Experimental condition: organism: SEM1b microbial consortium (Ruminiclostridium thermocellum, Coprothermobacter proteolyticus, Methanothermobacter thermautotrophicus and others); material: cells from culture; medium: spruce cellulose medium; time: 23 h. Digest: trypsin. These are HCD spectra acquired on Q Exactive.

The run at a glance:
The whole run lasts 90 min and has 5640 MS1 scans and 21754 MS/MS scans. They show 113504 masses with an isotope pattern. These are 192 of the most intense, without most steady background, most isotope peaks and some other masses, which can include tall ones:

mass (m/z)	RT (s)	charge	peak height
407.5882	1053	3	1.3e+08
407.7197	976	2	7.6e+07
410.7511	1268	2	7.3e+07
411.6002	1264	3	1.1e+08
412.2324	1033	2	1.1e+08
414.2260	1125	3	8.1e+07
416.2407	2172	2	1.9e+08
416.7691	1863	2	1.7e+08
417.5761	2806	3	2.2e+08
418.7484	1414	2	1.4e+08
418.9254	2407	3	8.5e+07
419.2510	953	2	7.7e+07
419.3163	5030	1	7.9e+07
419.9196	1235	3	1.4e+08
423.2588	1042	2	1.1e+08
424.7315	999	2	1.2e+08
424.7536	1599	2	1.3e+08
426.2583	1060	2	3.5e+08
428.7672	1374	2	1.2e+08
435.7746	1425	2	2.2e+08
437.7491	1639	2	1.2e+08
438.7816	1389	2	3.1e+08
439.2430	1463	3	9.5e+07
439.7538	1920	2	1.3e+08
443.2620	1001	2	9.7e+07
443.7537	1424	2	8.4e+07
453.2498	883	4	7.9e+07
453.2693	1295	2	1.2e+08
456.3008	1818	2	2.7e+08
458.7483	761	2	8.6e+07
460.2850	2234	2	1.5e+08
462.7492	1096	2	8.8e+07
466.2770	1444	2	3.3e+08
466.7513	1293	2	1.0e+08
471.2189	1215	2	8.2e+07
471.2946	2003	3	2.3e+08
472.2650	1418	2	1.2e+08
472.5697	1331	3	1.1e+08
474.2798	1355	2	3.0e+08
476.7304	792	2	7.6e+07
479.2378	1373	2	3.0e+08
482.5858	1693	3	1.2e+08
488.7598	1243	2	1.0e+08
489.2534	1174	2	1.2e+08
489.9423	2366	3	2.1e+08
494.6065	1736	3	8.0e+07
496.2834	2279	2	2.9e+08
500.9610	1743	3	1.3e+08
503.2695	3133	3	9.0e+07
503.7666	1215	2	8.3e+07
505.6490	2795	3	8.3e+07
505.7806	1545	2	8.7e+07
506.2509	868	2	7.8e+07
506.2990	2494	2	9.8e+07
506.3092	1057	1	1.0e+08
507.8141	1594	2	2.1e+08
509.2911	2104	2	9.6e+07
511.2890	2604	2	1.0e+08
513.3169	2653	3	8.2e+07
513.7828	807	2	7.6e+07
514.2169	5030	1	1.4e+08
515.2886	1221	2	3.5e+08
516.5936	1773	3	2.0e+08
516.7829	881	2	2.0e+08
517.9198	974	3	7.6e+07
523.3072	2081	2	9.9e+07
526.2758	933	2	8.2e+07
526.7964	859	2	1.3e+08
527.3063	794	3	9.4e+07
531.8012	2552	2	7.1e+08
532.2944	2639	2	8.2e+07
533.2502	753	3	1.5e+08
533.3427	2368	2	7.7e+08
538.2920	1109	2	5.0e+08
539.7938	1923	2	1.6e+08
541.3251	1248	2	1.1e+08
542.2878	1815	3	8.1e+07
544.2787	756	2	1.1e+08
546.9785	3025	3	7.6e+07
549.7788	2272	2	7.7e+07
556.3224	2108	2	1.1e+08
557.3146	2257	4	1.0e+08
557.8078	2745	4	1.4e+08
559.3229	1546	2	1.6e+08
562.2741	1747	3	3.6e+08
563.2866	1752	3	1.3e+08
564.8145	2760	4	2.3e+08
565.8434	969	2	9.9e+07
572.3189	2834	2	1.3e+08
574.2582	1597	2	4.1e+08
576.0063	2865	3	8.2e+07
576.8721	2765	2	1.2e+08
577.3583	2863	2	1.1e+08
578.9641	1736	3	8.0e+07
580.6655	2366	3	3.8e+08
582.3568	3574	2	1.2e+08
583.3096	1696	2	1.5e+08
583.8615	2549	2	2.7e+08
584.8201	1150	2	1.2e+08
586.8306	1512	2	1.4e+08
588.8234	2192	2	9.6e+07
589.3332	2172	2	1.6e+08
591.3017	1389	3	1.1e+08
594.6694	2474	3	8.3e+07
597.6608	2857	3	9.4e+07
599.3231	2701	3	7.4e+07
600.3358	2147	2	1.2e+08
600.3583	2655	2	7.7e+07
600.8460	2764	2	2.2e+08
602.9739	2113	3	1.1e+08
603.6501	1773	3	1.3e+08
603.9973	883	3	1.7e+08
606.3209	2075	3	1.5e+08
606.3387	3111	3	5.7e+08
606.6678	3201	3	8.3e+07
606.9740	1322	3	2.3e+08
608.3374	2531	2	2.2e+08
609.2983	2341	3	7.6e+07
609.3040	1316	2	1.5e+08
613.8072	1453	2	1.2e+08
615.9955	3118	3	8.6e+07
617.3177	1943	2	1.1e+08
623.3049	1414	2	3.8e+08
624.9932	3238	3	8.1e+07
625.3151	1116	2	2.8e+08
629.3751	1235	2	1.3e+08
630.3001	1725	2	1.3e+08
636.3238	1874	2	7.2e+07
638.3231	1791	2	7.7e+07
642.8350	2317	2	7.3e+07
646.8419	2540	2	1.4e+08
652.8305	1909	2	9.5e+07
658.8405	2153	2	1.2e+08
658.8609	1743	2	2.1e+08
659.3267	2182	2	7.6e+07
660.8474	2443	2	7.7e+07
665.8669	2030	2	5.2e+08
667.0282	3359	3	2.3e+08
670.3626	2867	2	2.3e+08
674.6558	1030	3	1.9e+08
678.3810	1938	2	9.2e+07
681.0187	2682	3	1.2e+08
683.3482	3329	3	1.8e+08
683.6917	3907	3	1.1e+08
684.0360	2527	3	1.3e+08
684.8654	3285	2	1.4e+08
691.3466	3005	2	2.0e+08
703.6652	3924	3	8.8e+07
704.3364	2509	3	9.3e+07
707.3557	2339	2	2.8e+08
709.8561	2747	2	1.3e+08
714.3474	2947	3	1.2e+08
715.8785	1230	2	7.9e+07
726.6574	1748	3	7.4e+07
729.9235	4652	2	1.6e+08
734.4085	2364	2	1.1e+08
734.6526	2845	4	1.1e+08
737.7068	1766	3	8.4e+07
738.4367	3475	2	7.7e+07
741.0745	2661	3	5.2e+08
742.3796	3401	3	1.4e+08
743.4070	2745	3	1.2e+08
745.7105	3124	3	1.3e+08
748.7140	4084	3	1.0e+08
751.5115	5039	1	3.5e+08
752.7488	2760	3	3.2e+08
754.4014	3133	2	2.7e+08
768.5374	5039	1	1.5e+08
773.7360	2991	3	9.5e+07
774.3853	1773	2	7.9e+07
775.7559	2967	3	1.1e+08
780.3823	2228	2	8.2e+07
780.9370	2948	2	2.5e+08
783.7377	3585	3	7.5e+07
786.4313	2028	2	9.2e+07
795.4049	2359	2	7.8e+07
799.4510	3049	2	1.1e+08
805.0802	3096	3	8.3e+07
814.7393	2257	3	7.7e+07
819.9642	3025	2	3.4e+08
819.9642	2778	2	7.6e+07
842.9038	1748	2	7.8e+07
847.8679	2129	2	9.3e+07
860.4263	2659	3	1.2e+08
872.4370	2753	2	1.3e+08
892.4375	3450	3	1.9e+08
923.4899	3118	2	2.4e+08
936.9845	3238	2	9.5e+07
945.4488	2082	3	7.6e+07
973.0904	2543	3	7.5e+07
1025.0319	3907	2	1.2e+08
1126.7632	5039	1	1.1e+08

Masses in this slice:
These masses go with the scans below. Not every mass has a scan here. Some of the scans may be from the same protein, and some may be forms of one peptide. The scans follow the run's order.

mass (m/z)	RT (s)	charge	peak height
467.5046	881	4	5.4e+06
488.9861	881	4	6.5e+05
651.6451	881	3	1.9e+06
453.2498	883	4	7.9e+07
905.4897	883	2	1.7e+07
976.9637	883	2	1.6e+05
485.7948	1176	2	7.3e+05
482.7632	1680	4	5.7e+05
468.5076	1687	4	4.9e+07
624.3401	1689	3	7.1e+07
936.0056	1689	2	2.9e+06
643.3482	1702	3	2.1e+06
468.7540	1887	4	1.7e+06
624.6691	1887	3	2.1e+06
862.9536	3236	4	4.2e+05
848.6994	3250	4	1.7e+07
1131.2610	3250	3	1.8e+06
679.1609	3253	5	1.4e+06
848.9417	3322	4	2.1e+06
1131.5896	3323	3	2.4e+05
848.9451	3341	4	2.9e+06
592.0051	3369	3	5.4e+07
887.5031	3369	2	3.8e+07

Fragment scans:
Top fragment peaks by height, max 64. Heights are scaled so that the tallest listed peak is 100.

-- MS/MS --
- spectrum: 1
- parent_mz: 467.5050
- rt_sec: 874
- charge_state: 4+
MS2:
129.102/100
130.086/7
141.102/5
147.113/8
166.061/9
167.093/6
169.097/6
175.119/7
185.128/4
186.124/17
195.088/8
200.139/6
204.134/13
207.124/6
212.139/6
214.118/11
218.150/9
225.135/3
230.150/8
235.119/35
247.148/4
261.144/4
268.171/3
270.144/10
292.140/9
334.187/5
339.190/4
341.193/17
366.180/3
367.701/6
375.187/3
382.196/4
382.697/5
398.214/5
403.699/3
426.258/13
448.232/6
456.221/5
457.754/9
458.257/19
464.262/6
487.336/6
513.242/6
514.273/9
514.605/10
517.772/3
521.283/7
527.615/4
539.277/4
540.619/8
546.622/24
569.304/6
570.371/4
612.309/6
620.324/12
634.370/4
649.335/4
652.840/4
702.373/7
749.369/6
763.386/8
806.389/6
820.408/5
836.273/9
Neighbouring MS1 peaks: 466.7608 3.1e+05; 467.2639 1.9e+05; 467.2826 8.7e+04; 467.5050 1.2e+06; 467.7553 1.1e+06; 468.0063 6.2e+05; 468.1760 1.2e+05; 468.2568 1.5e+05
Match: TKPHVNVGTIGH(cam)IDHGK [fair, 70%]
Protein: Elongation factor Tu (tuf, B5Y989, Coprothermobacter proteolyticus), if the peptide is right
Annotation: y1-H2O 129.102 | y15 3+ 546.622 | y2-H2O 186.124 | y3 341.193 | y2 204.134 | y14 3+ isotope 514.605 | y14 3+ 514.273 | b2 230.150 | y1 147.113 | y6 763.386 | y1-NH3 130.086 | y13 2+ 702.373 | b4 464.262 | y5 569.304 | int(PHVN) 448.232 | b2-H2O 212.139 | y4 456.221 | int(PHV) 334.187 | y7 820.408 | y12 2+ 652.840 | y6 2+ 382.196 | b6 2+ 339.190 | y9 2+ 517.772 | int(IDH) 366.180

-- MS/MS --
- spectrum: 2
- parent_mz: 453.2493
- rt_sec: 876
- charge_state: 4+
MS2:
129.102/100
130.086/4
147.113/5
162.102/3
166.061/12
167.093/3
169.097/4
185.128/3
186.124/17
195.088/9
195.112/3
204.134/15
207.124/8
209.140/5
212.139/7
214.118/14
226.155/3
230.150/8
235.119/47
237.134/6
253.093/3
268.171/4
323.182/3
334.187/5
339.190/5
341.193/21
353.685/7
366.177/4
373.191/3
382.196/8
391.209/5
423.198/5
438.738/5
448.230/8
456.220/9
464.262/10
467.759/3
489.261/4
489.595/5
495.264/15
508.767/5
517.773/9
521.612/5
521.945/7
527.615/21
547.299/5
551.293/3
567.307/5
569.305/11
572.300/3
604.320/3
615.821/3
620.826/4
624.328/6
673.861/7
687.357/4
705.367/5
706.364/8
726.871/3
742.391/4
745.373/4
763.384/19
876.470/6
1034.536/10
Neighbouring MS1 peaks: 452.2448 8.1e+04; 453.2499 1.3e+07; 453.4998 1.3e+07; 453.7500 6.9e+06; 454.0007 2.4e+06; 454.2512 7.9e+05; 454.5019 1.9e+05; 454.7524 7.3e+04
Match: TKPHVNVGTIGHIDHGK [firm, 99%]
Protein: Elongation factor Tu (tuf, B5Y989, Coprothermobacter proteolyticus)
Annotation: y1-H2O 129.102 | int(PH) 235.119 | y15 3+ 527.615 | y3 341.193 | y7 763.384 | y2-H2O 186.124 | y2 204.134 | y14 3+ 495.264 | int(VN) 214.118 | y5 569.305 | y10 1034.536 | b4 464.262 | y4 456.220 | y10 2+ 517.773 | int(GH) 195.088 | b2 230.150 | int(PHVN) 448.230 | y6 706.364 | y7 2+ 382.196 | int(PH-CO) 207.124 | b2-H2O 212.139 | y6 2+ 353.685 | y13 2+ 673.861 | y8 876.470 | int(HV) 237.134 | y12 2+ 624.328 | y1 147.113 | int(PHV) 334.187 | y8 2+ 438.738 | b6 2+ 339.190 | y11 2+ 567.307 | int(GHID) 423.198 | y10-H2O 2+ 508.767 | int(HV-CO) 209.140 | int(PHVNV) 547.299 | y9 2+ 489.261 | y1-NH3 130.086 | int(HID) 366.177 | y14 2+ 742.391 | y7-H2O 745.373 | int(DH) 253.093 | int(PHVNVG) 604.320 | y3-H2O 323.182 | y12-NH3 2+ 615.821 | y5-H2O 551.293 | b9 2+ 467.759 | int(KP) 226.155 | int(GH-CO) 167.093 | y7-H2O 2+ 373.191

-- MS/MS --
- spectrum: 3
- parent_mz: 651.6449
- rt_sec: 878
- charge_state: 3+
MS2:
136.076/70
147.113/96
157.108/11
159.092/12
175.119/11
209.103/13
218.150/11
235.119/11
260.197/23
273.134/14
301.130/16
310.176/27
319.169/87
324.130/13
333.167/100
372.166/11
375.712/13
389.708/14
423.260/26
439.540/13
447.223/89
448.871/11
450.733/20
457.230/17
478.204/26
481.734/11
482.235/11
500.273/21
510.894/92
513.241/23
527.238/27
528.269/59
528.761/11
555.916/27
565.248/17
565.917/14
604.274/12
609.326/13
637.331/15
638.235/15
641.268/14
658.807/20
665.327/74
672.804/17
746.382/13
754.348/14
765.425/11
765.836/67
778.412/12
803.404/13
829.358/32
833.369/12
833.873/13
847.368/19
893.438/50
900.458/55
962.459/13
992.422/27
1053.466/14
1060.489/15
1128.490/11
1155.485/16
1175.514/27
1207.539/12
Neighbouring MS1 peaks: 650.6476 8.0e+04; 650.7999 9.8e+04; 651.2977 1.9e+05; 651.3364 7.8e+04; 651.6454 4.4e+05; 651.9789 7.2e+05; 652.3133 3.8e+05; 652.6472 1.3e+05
Match: RHYAHIDC(cam)PGHADYIK [firm, 99%]
Protein: Elongation factor Tu (tuf, B5Y989, Coprothermobacter proteolyticus)
Annotation: b5 2+ 333.167 | y1 147.113 | b7 2+ 447.223 | b5 665.327 | Y immonium 136.076 | b13 2+ 765.836 | b4 528.269 | y8 900.458 | b7 893.438 | y10 1175.514 | b8 2+ 527.238 | int(PGHAD) 478.204 | y3 423.260 | y2 260.197 | a4 500.273 | y8 2+ 450.733 | b14 2+ 847.368 | b3 457.230 | b11 2+ 672.804 | int(HY) 301.130 | a5 637.331 | y9 1060.489 | int(HY-CO) 273.134 | b8 1053.466 | b6 2+ 389.708 | int(PGHADY) 641.268 | y7 803.404 | int(AH) 209.103 | int(HAD) 324.130 | y6 746.382 | y5 609.326 | b10 1207.539 | b6 778.412 | b10 2+ 604.274 | int(HYA) 372.166

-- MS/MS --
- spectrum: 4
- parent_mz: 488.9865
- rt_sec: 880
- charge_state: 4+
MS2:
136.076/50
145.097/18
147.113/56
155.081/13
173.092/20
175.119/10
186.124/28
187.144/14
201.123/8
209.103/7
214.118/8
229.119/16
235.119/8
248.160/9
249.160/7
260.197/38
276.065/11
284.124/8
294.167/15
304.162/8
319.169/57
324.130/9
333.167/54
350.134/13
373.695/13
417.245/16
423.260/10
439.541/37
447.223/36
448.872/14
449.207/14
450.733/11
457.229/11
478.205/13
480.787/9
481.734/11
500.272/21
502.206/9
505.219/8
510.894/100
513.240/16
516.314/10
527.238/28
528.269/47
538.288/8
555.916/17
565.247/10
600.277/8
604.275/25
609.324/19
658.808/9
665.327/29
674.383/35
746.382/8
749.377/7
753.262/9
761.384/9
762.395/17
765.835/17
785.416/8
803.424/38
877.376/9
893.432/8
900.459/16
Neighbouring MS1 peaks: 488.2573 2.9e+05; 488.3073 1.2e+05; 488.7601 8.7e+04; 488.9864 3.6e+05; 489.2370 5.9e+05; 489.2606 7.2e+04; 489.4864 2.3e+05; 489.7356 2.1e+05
The same neutral mass as scan 3, at another charge and at about the same time. The peaks in common include that scan's b13 2+, y1, y2, y3, y5, y6, y8 and y8 2+.
Match: RHYAHIDC(cam)PGHADYIK [firm, 99%]
Protein: Elongation factor Tu (tuf, B5Y989, Coprothermobacter proteolyticus)
Annotation: b13 3+ 510.894 | y1 147.113 | b5 2+ 333.167 | Y immonium 136.076 | b4 528.269 | y2 260.197 | b7 2+ 447.223 | b5 665.327 | b8 2+ 527.238 | b10 2+ 604.275 | a4 500.272 | y5 609.324 | b13 2+ 765.835 | b3 2+ 229.119 | y8 900.459 | b2 294.167 | b11 3+ isotope 449.207 | b11 3+ 448.872 | y6 2+ 373.695 | int(PGHAD) 478.205 | int(PG) 155.081 | int(ADY) 350.134 | int(DC(cam)) 276.065 | b3 457.229 | y8 2+ 450.733 | y3 423.260 | b14 3+ 565.247 | int(HAD) 324.130 | b6-NH3 761.384 | y6 746.382 | y4 538.288 | b7 893.432 | int(AH) 209.103

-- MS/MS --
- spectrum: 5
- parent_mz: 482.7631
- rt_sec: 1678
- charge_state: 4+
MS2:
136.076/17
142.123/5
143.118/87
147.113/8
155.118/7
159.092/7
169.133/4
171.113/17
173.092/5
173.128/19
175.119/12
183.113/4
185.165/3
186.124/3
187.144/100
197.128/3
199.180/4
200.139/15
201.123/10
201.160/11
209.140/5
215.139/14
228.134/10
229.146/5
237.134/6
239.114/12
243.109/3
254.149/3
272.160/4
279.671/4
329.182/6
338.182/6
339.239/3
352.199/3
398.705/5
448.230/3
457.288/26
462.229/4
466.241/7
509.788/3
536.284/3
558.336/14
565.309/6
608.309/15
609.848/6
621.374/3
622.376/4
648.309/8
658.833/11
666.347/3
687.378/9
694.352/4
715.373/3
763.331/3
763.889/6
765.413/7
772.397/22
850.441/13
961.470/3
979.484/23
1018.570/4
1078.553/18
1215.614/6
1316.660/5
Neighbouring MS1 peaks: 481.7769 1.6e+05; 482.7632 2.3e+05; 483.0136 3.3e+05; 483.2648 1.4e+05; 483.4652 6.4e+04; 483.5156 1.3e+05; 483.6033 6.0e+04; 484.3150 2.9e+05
Match: GITINITHVEYETPK(cam)R [fair, 75%]
Protein: Elongation factor Tu (tuf, B5Y989, Coprothermobacter proteolyticus), if the peptide is right
Annotation: int(IT-CO) 187.144 | a2 143.118 | y3 457.288 | y7 979.484 | y12 2+ 772.397 | y8 1078.553 | Y immonium 136.076 | b2 171.113 | int(IN-CO) 200.139 | y9 2+ 608.309 | int(IT) 215.139 | y4 558.336 | y6 850.441 | int(TH) 239.114 | y1 175.119 | y10 2+ 658.833 | int(IN) 228.134 | y5 687.378 | int(NITH) 466.241 | int(THV) 338.182 | int(HV) 237.134 | int(TIN) 329.182 | y9 1215.614 | y12-NH3 2+ 763.889 | y3 2+ 229.146 | int(HV-CO) 209.140 | y10 1316.660 | y4 2+ 279.671 | b3 272.160 | int(IT-H2O) 197.128 | y11 2+ 715.373 | y7-H2O 961.470 | b3-H2O 254.149 | int(ITH) 352.199

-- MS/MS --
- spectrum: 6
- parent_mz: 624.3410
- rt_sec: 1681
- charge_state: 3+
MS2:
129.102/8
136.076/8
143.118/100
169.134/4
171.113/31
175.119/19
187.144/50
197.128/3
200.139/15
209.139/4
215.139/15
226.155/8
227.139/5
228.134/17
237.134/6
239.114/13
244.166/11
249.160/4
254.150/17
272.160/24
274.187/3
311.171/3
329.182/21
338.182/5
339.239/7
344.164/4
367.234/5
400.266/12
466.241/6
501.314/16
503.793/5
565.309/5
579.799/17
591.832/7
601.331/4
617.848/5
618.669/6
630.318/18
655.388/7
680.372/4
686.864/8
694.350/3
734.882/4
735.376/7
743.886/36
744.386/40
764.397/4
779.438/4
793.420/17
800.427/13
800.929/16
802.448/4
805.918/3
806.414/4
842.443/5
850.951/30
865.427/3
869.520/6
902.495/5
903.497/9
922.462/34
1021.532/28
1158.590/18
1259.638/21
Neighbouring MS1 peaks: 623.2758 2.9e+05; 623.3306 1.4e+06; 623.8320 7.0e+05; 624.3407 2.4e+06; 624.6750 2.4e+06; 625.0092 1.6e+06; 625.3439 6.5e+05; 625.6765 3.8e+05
Match: GITINITHVEYETPKR [firm, 99%]
Protein: Elongation factor Tu (tuf, B5Y989, Coprothermobacter proteolyticus)
Annotation: a2 143.118 | int(IT-CO) 187.144 | y12 2+ isotope 744.386 | y12 2+ 743.886 | y7 922.462 | b2 171.113 | y14 2+ 850.951 | y8 1021.532 | b3 272.160 | int(TIN) 329.182 | y10 1259.638 | y1 175.119 | y10 2+ 630.318 | y9 1158.590 | y9 2+ 579.799 | int(IN) 228.134 | b3-H2O 254.150 | y6 793.420 | y4 501.314 | y13 2+ isotope 800.929 | int(IN-CO) 200.139 | int(IT) 215.139 | y13 2+ 800.427 | int(TH) 239.114 | y3 400.266 | a3 244.166 | y11 2+ 686.864 | int(PK) 226.155 | Y immonium 136.076 | y12-NH3 2+ 735.376 | precursor-NH3 3+ 618.669 | int(NITH) 466.241 | int(HV) 237.134 | int(THV) 338.182 | y14-NH3 2+ 842.443 | b4-H2O 367.234 | int(HV-CO) 209.139 | y12-H2O 2+ 734.882 | int(TIN-H2O) 311.171 | int(IT-H2O) 197.128

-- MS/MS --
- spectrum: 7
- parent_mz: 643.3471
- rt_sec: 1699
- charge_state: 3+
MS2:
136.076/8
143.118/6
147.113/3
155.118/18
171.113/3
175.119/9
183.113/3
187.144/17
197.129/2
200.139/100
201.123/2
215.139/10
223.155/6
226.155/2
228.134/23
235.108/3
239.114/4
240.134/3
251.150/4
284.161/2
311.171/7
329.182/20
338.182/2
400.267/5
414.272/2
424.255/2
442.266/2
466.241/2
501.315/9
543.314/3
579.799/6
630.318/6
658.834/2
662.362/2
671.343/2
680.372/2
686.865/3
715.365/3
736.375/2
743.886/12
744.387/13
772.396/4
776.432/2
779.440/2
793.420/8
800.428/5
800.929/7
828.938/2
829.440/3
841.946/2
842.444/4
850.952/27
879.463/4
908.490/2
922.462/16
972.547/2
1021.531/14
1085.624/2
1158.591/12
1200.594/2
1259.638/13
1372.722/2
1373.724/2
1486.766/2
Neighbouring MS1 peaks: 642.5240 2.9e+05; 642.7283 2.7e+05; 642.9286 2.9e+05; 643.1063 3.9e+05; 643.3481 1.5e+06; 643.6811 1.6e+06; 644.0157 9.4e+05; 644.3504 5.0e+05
Against scan 6, this peptide measures about 57.02 Da heavier. The peaks in common include that scan's y9, y9 2+, y10, y10 2+, y11 2+, y12 2+, y13 2+ and y14 2+. Moved by the same mass: scan 6's b2 to 228.134, b3 to 329.182.
Match: (cam)-GITINITHVEYETPKR [fair, 70%]
Protein: Elongation factor Tu (tuf, B5Y989, Coprothermobacter proteolyticus), if the peptide is right
Annotation: a2 200.139 | y14 2+ 850.952 | b2 228.134 | b3 329.182 | int(IT-CO) 187.144 | y7 922.462 | y8 1021.531 | y12 2+ isotope 744.387 | y10 1259.638 | y12 2+ 743.886 | y9 1158.591 | int(IT) 215.139 | y1 175.119 | y4 501.315 | y6 793.420 | Y immonium 136.076 | y13 2+ isotope 800.929 | b3-H2O 311.171 | y9 2+ 579.799 | y10 2+ 630.318 | y13 2+ 800.428 | y3 400.267 | y14-NH3 2+ 842.444 | int(TH) 239.114 | y11 2+ 686.865 | b4 442.266 | y14-H2O 2+ 841.946 | y12 1486.766 | int(IT-H2O) 197.129 | a4 414.272 | int(PK) 226.155 | b4-H2O 424.255 | int(THV) 338.182 | y11 isotope 1373.724 | int(NITH) 466.241 | y11 1372.722

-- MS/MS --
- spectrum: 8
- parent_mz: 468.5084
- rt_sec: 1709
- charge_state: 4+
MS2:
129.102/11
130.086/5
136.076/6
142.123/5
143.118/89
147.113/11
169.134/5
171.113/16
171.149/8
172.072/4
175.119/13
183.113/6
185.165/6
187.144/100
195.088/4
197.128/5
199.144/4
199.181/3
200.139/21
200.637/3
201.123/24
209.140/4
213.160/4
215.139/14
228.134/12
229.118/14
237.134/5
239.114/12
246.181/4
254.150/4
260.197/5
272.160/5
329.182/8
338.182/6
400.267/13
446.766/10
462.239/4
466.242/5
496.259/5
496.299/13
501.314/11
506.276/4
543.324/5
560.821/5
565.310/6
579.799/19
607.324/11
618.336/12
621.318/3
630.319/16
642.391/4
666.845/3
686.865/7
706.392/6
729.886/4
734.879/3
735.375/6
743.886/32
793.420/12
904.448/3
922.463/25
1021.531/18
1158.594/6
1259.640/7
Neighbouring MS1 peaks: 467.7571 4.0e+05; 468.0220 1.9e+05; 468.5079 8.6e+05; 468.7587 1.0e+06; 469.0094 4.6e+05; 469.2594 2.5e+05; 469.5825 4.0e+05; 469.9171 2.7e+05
The same neutral mass as scan 6, at another charge and at about the same time. Shared peaks include that scan's y7, y8, y9, y9 2+, y10, y10 2+, y11 2+ and y12 2+.
Match: GITINITHVEYETPKR [firm, 99%]
Protein: Elongation factor Tu (tuf, B5Y989, Coprothermobacter proteolyticus)
Annotation: int(IT-CO) 187.144 | a2 143.118 | y12 2+ 743.886 | y7 922.463 | int(VE-CO) 201.123 | int(IN-CO) 200.139 | y9 2+ 579.799 | y8 1021.531 | b2 171.113 | y10 2+ 630.319 | int(VE) 229.118 | int(IT) 215.139 | y1 175.119 | y3 400.267 | int(TH) 239.114 | int(IN) 228.134 | y6 793.420 | y4 501.314 | int(TIN) 329.182 | y11 2+ 686.865 | y10 1259.640 | y9 1158.594 | Y immonium 136.076 | y12-NH3 2+ 735.375 | int(THV) 338.182 | int(HV) 237.134 | int(NITH) 466.242 | b3 272.160 | int(IT-H2O) 197.128 | y12 3+ 496.259 | int(HV-CO) 209.140 | b3-H2O 254.150 | y12-H2O 2+ 734.879 | y3 2+ 200.637 | y7-H2O 904.448

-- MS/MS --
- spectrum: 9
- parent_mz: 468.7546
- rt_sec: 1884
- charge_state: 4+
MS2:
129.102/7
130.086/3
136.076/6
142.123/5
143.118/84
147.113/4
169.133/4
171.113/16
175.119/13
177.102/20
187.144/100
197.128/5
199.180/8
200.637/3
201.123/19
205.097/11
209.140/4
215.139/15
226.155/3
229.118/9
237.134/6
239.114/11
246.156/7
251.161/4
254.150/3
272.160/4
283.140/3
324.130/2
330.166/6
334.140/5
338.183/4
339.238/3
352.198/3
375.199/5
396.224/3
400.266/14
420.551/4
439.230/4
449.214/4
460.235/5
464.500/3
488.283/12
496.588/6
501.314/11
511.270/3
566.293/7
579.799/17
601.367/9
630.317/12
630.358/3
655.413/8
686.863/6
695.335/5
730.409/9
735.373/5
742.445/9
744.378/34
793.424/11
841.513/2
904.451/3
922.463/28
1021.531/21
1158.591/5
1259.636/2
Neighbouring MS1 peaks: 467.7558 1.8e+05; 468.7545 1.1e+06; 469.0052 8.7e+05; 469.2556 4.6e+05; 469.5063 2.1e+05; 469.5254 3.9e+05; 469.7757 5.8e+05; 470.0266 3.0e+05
Compared with scan 8, the neutral mass is about 0.98 Da heavier. Recurring here: scan 8's y6, y7, y8, y9, y9 2+, y10, y10 2+ and y11 2+. Moved by the same mass, divided by the ion's charge: that scan's y12 2+ to 744.378, y12 3+ to 496.588.
Match: GITIN(deam)ITHVEYETPKR [firm, 98%]
Protein: Elongation factor Tu (tuf, B5Y989, Coprothermobacter proteolyticus)
Annotation: int(IT-CO) 187.144 | a2 143.118 | y12 2+ 744.378 | y7 922.463 | y8 1021.531 | int(IN(deam)-CO) 201.123 | y9 2+ 579.799 | b2 171.113 | int(IT) 215.139 | y3 400.266 | y1 175.119 | y10 2+ 630.317 | int(TH) 239.114 | y4 501.314 | y6 793.424 | int(IN(deam)) 229.118 | y12 3+ 496.588 | Y immonium 136.076 | int(TIN(deam)) 330.166 | int(HV) 237.134 | y11 2+ 686.863 | y12-H2O 2+ 735.373 | y9 1158.591 | int(IT-H2O) 197.128 | int(THV) 338.183 | y10 3+ 420.551 | y4 2+ 251.161 | int(HV-CO) 209.140 | b3 272.160 | y3 2+ 200.637 | y5 630.358 | int(PK) 226.155 | b3-H2O 254.150 | precursor-NH3 4+ 464.500 | y8 2+ 511.270 | int(ITH) 352.198 | y7-H2O 904.451 | y10 1259.636

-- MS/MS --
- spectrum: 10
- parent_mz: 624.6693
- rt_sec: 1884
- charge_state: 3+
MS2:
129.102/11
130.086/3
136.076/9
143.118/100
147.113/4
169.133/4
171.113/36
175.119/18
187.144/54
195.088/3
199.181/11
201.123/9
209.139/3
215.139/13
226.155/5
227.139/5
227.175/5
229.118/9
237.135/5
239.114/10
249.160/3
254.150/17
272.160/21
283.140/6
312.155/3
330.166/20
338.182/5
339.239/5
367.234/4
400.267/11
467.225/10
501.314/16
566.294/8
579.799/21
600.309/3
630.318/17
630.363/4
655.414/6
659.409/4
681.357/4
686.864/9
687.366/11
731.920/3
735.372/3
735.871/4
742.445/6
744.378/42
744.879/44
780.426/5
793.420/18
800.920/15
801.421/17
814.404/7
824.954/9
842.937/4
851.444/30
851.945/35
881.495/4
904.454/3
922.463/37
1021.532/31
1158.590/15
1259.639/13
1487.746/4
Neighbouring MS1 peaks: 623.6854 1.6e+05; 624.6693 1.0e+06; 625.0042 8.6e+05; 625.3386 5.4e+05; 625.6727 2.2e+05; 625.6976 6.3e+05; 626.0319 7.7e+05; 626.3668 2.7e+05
Same neutral mass as scan 9, in a different charge state and at about the same time. Shared peaks include that scan's y7, y8, y9, y9 2+, y10, y10 2+, y11 2+ and y12 2+.
Match: GITIN(deam)ITHVEYETPKR [firm, 98%]
Protein: Elongation factor Tu (tuf, B5Y989, Coprothermobacter proteolyticus)
Annotation: a2 143.118 | int(IT-CO) 187.144 | y12 2+ isotope 744.879 | y12 2+ 744.378 | y7 922.463 | b2 171.113 | y14 2+ isotope 851.945 | y8 1021.532 | y14 2+ 851.444 | y9 2+ 579.799 | b3 272.160 | int(TIN(deam)) 330.166 | y1 175.119 | y6 793.420 | y10 2+ 630.318 | b3-H2O 254.150 | y13 2+ isotope 801.421 | y4 501.314 | y9 1158.590 | y13 2+ 800.920 | int(IT) 215.139 | y10 1259.639 | y3 400.267 | y11 2+ isotope 687.366 | int(N(deam)ITH) 467.225 | int(TH) 239.114 | int(IN(deam)-CO) 201.123 | y11 2+ 686.864 | Y immonium 136.076 | int(IN(deam)) 229.118 | int(HV) 237.135 | int(PK) 226.155 | int(THV) 338.182 | y5 630.363 | y14-NH3 2+ 842.937 | y12 1487.746 | b4-H2O 367.234 | y12-NH3 2+ 735.871 | int(HV-CO) 209.139 | int(TIN(deam)-H2O) 312.155 | y7-H2O 904.454 | y12-H2O 2+ 735.372

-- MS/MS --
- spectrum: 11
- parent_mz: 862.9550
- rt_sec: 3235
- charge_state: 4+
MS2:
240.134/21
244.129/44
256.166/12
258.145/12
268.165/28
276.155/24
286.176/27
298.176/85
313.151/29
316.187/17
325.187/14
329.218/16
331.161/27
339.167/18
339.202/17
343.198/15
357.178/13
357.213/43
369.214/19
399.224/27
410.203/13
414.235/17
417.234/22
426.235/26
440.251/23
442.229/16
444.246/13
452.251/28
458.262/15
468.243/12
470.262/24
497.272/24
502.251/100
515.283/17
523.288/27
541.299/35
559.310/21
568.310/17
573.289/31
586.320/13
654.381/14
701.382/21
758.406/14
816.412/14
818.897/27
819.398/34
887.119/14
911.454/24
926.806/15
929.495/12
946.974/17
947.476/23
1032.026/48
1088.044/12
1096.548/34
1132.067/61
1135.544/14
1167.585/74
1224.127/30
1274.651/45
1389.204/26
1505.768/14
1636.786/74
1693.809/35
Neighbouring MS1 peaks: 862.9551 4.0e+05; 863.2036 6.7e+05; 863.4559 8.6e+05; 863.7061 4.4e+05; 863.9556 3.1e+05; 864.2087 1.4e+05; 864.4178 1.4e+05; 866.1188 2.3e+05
Match: TTLTAAITQTLAAEGLAK(cam)PQGYFDIDKAPEEK [good, 90%]
Protein: Elongation factor Tu (tuf, B5Y989, Coprothermobacter proteolyticus)
Annotation: y4 502.251 | b3-H2O 298.176 | y21 2+ 1167.585 | y14 1636.786 | y20 2+ 1132.067 | y18 2+ 1032.026 | y23 2+ 1274.651 | int(DK) 244.129 | int(IDK) 357.213 | b6-H2O 541.299 | y19 2+ 1096.548 | y14 2+ isotope 819.398 | y5 573.289 | y22 2+ 1224.127 | int(TQT-H2O) 313.151 | int(LTA-H2O) 268.165 | b4-H2O 399.224 | int(LTA) 286.176 | y14 2+ 818.897 | int(TQT) 331.161 | int(KAPE) 426.235 | y25 2+ 1389.204 | y15 2+ 911.454 | b5-H2O 470.262 | y2 276.155 | y16 2+ isotope 947.476 | b4 417.234 | b6 559.310 | y6 701.382 | y16 2+ 946.974 | int(AITQ) 414.235 | b3 316.187 | int(ITQ) 343.198 | y7 816.412 | int(ITQ-H2O) 325.187 | b7-H2O 654.381 | int(ITQT) 444.246 | y8 929.495 | int(AAI) 256.166 | y2-H2O 258.145 | y19-NH3 2+ 1088.044

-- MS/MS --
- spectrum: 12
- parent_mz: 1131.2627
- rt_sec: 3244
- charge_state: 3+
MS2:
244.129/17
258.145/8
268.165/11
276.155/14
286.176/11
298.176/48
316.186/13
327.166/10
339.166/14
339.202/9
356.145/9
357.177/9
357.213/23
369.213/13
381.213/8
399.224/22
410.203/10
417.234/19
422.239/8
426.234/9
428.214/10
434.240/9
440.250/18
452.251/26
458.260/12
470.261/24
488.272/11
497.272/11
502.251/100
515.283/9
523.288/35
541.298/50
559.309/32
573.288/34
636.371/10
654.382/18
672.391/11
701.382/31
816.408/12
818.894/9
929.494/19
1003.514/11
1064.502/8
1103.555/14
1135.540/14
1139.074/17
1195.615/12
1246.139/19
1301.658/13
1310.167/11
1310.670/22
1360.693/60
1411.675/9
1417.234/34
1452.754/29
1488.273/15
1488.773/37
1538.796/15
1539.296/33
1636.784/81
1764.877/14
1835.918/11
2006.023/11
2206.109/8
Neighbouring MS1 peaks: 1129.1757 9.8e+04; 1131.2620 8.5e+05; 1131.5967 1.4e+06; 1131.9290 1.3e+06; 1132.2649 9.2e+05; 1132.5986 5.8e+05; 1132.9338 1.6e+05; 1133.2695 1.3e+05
Against scan 11, the neutral mass is about 57.02 Da lighter. Shared peaks include that scan's y2, y4, y5, y6, y7, y8, y14 and y14 2+. Moved by the same mass, divided by the ion's charge: scan 11's y18 2+ to 1003.514, y20 2+ to 1103.555, y21 2+ to 1139.074, y22 2+ to 1195.615, y23 2+ to 1246.139.
Match: TTLTAAITQTLAAEGLAKPQGYFDIDKAPEEK [firm, 99%]
Protein: Elongation factor Tu (tuf, B5Y989, Coprothermobacter proteolyticus)
Annotation: y4 502.251 | y14 1636.784 | y25 2+ 1360.693 | b6-H2O 541.298 | b3-H2O 298.176 | y28 2+ isotope 1488.773 | y5 573.288 | y26 2+ 1417.234 | y29 2+ isotope 1539.296 | b6 559.309 | y6 701.382 | y27 2+ 1452.754 | b5-H2O 470.261 | int(IDK) 357.213 | b4-H2O 399.224 | y24 2+ isotope 1310.670 | b4 417.234 | y23 2+ 1246.139 | y8 929.494 | b7-H2O 654.382 | int(DK) 244.129 | y21 2+ 1139.074 | y28 2+ 1488.273 | y29 2+ 1538.796 | y20 2+ 1103.555 | y2 276.155 | y15 1764.877 | y24-NH3 2+ 1301.658 | b3 316.186 | y22 2+ 1195.615 | y7 816.408 | int(LTA) 286.176 | int(LTA-H2O) 268.165 | b7 672.391 | y18 2006.023 | b5 488.272 | y24 2+ 1310.167 | y18 2+ 1003.514 | y16 1835.918 | int(KAPE) 426.234 | y12 1411.675 | int(PEE) 356.145 | y14 2+ 818.894 | y2-H2O 258.145 | y20 2206.109

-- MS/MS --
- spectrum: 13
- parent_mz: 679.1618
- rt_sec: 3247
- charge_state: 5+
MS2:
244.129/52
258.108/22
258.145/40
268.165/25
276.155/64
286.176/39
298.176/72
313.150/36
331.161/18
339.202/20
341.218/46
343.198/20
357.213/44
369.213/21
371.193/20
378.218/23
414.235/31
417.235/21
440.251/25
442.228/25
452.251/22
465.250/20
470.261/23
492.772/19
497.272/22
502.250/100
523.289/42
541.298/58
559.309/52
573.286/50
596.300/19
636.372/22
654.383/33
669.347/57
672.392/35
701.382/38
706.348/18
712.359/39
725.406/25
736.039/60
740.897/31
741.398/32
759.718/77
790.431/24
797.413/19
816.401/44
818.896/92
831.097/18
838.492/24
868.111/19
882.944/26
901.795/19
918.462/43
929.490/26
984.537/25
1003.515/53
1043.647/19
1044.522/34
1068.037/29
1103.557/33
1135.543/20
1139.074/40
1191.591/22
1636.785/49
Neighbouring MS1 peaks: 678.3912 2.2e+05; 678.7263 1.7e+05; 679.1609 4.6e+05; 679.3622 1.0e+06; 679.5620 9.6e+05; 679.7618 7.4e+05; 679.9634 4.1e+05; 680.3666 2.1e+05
The same neutral mass as scan 12, in a different charge state and at about the same time. Recurring here: scan 12's y5, y6, y8, y14, y14 2+, y18 2+, y20 2+ and y21 2+.
Match: TTLTAAITQTLAAEGLAKPQGYFDIDKAPEEK [firm, 99%]
Protein: Elongation factor Tu (tuf, B5Y989, Coprothermobacter proteolyticus)
Annotation: y4 502.250 | y14 2+ 818.896 | y21 3+ 759.718 | b3-H2O 298.176 | y2 276.155 | y20 3+ 736.039 | b6-H2O 541.298 | y18 3+ 669.347 | y18 2+ 1003.515 | b6 559.309 | int(DK) 244.129 | y5 573.286 | y14 1636.785 | int(IDK) 357.213 | y16 2+ 918.462 | y2-H2O 258.145 | y21 2+ 1139.074 | y19 3+ 712.359 | int(LTA) 286.176 | y6 701.382 | int(TQT-H2O) 313.150 | b7 672.392 | y9 1044.522 | b7-H2O 654.383 | y20 2+ 1103.557 | int(AITQ) 414.235 | y19 2+ 1068.037 | y8 929.490 | y15 2+ 882.944 | int(LTA-H2O) 268.165 | b10-H2O 984.537 | b5-H2O 470.261 | int(AEG) 258.108 | y10 1191.591 | b4 417.235 | int(AEGL) 371.193 | int(ITQ) 343.198 | y8 2+ 465.250 | y22 3+ 797.413 | y10 2+ 596.300 | y23 3+ 831.097 | int(TQT) 331.161

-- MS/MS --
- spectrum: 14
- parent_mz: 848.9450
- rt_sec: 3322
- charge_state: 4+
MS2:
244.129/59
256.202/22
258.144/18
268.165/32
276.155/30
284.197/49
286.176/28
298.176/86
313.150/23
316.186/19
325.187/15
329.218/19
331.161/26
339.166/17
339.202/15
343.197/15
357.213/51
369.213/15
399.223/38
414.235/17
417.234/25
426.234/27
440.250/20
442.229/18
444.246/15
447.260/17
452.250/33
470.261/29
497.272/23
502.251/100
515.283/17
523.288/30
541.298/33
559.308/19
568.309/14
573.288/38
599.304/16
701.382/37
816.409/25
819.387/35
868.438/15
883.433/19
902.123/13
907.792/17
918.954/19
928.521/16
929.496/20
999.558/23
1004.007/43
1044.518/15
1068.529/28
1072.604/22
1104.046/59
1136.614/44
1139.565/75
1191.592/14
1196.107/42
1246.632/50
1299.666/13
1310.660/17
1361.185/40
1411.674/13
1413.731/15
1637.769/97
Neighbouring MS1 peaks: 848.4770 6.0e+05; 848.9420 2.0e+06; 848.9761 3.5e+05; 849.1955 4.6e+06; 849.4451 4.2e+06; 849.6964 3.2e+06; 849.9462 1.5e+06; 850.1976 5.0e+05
Against scan 13, the neutral mass is about 0.98 Da heavier. Recurring here: scan 13's b6, y2, y4, y5, y6, y8, y9 and y10. Moved by the same mass, divided by the ion's charge: that scan's y14 to 1637.769, y14 2+ to 819.387, y15 2+ to 883.433, y16 2+ to 918.954, y18 2+ to 1004.007.
Match: TTLTAAITQTLAAEGLAKPQ(deam)GYFDIDKAPEEK [good, 95%]
Protein: Elongation factor Tu (tuf, B5Y989, Coprothermobacter proteolyticus)
Annotation: y4 502.251 | y14 1637.769 | b3-H2O 298.176 | y21 2+ 1139.565 | int(DK) 244.129 | y20 2+ 1104.046 | int(IDK) 357.213 | y23 2+ 1246.632 | y18 2+ 1004.007 | y22 2+ 1196.107 | y25 2+ 1361.185 | b4-H2O 399.223 | y5 573.288 | y6 701.382 | y14 2+ 819.387 | b6-H2O 541.298 | int(LTA-H2O) 268.165 | y2 276.155 | b5-H2O 470.261 | int(LTA) 286.176 | y19 2+ 1068.529 | int(AKPQ(deam)) 426.234 | int(TQT) 331.161 | y7 816.409 | b4 417.234 | int(TQT-H2O) 313.150 | y8 929.496 | b6 559.308 | b3 316.186 | y16 2+ 918.954 | y15 2+ 883.433 | y2-H2O 258.144 | int(AITQ) 414.235 | y25 3+ 907.792 | y24 2+ 1310.660 | int(ITQ) 343.197 | int(ITQ-H2O) 325.187 | int(ITQT) 444.246 | y9 1044.518 | y10 1191.592 | y12 1411.674

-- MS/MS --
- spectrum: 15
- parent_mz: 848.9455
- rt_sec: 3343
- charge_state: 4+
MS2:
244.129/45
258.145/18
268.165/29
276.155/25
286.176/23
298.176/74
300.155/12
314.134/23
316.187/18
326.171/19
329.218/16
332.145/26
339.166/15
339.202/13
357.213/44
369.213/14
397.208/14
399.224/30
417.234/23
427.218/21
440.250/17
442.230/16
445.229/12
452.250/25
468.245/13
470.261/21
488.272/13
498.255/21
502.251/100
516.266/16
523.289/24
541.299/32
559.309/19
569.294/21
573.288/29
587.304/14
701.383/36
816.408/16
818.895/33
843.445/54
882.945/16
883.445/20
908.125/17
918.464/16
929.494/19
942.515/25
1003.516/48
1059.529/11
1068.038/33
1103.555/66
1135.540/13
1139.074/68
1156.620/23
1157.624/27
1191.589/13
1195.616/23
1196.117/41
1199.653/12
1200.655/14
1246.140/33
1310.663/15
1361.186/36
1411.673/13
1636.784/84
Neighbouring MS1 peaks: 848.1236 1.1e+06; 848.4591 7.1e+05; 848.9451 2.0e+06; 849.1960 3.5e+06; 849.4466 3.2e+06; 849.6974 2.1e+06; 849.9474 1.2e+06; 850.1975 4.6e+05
Same precursor as scan 14 and at about the same time. A modification may sit on another residue here, which would move the fragments between the two sites. Shared peaks include that scan's y5, y6, y7, y8, y10, y12, y24 2+ and y25 2+.
Match: TTLTAAITQ(deam)TLAAEGLAKPQGYFDIDKAPEEK [tentative, 50%] / TTLTAAITQTLAAEGLAKPQGYFDIDKAPEEK with an M+1 precursor [tentative, 45%]
A deamidated peptide is hard to tell from a heavier isotope of the unmodified one.
Protein: Elongation factor Tu (tuf, B5Y989, Coprothermobacter proteolyticus)
Annotation for the leading candidate: y4 502.251 | y14 1636.784 | b3-H2O 298.176 | y21 2+ 1139.074 | y20 2+ 1103.555 | int(DK) 244.129 | int(IDK) 357.213 | y22 2+ isotope 1196.117 | y25 2+ 1361.186 | y6 701.383 | y19 2+ 1068.038 | y14 2+ 818.895 | y23 2+ 1246.140 | b6-H2O 541.299 | b4-H2O 399.224 | int(LTA-H2O) 268.165 | y5 573.288 | int(TQ(deam)T) 332.145 | y2 276.155 | y22 2+ 1195.616 | int(LTA) 286.176 | b4 417.234 | int(TQ(deam)T-H2O) 314.134 | b5-H2O 470.261 | y15 2+ isotope 883.445 | y8 929.494 | b6 559.309 | y2-H2O 258.145 | b3 316.187 | y15 2+ 882.945 | y16 2+ 918.464 | y7 816.408 | y24 2+ 1310.663 | b5 488.272 | y10 1191.589 | y12 1411.673 | int(ITQ(deam)T) 445.229 | int(EGL) 300.155 | y19-NH3 2+ 1059.529

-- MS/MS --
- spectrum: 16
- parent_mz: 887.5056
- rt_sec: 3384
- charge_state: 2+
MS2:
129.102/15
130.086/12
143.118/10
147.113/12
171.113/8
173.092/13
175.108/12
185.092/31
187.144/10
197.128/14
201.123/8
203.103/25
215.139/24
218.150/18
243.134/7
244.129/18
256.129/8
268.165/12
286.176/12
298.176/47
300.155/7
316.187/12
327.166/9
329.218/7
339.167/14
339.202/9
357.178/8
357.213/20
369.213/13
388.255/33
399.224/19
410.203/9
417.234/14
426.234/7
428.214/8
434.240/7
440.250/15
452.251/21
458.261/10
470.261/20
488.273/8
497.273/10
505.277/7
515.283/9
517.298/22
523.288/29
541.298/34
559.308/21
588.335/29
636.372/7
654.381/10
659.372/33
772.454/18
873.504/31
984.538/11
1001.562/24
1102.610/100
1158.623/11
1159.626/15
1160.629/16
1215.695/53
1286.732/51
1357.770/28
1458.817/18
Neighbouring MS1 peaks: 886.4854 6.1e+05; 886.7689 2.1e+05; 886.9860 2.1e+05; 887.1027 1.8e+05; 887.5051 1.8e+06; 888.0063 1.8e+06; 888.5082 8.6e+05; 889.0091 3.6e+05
Relative to scan 12, the neutral mass is about 1617.77 Da lighter. Recurring here: scan 12's b3, b4, b5 and b6. Shifted by that mass: scan 12's y15 to 147.113 (y1 here), y16 to 218.150 (y2 here), y18 to 388.255 (y4 here), y20 to 588.335 (y6 here).
Match: TTLTAAITQTLAAEGLAK [firm, 99%]
Protein: Elongation factor Tu (tuf, B5Y989, Coprothermobacter proteolyticus)
Annotation: y11 1102.610 | y12 1215.695 | y13 1286.732 | b3-H2O 298.176 | b6-H2O 541.298 | y7 659.372 | y4 388.255 | y9 873.504 | b2-H2O 185.092 | y6 588.335 | y14 1357.770 | b2 203.103 | int(TL) 215.139 | y10 1001.562 | y5 517.298 | b6 559.308 | int(LTAA) 357.213 | b5-H2O 470.261 | b4-H2O 399.224 | y8 772.454 | y2 218.150 | int(TAA) 244.129 | y15 1458.817 | y1-H2O 129.102 | int(TL-H2O) 197.128 | b4 417.234 | int(TA) 173.092 | int(LTA-H2O) 268.165 | int(LTA) 286.176 | a2 175.108 | y1-NH3 130.086 | b3 316.187 | y1 147.113 | b10-H2O 984.538 | int(TL-CO) 187.144 | int(GL-CO) 143.118 | b7-H2O 654.381 | int(GL) 171.113 | b5 488.273 | y2-NH3 201.123 | int(EGL) 300.155

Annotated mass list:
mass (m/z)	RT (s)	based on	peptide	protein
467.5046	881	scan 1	TKPHVNVGTIGH(cam)IDHGK (uncertain)	tuf, if the peptide is right
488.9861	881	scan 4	RHYAHIDC(cam)PGHADYIK	tuf
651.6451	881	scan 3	RHYAHIDC(cam)PGHADYIK	tuf
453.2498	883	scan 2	TKPHVNVGTIGHIDHGK	tuf
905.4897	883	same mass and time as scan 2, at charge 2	TKPHVNVGTIGHIDHGK	tuf
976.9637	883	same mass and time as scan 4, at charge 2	RHYAHIDC(cam)PGHADYIK	tuf
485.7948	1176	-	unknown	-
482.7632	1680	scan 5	GITINITHVEYETPK(cam)R (uncertain)	tuf, if the peptide is right
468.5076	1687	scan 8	GITINITHVEYETPKR	tuf
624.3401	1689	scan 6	GITINITHVEYETPKR	tuf
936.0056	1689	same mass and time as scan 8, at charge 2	GITINITHVEYETPKR	tuf
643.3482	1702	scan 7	(cam)-GITINITHVEYETPKR (uncertain)	tuf, if the peptide is right
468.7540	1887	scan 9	GITIN(deam)ITHVEYETPKR	tuf
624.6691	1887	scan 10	GITIN(deam)ITHVEYETPKR	tuf
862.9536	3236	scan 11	TTLTAAITQTLAAEGLAK(cam)PQGYFDIDKAPEEK	tuf
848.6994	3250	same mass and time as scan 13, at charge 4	TTLTAAITQTLAAEGLAKPQGYFDIDKAPEEK	tuf
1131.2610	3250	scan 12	TTLTAAITQTLAAEGLAKPQGYFDIDKAPEEK	tuf
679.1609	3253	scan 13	TTLTAAITQTLAAEGLAKPQGYFDIDKAPEEK	tuf
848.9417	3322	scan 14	TTLTAAITQTLAAEGLAKPQ(deam)GYFDIDKAPEEK	tuf
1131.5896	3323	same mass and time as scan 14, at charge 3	TTLTAAITQTLAAEGLAKPQ(deam)GYFDIDKAPEEK	tuf
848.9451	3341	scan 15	TTLTAAITQ(deam)TLAAEGLAKPQGYFDIDKAPEEK (uncertain)	tuf
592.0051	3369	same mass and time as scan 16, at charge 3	TTLTAAITQTLAAEGLAK	tuf
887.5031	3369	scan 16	TTLTAAITQTLAAEGLAK	tuf

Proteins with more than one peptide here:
- Scans 2, 3, 4, 6, 8, 9, 10, 11, 12, 13, 14, 15 and 16: 5 peptides of Elongation factor Tu (tuf, B5Y989, Coprothermobacter proteolyticus). These scans cover residues 9-57 and 60-90 of its 405 residues. Scans 1, 5 and 7 may belong here too.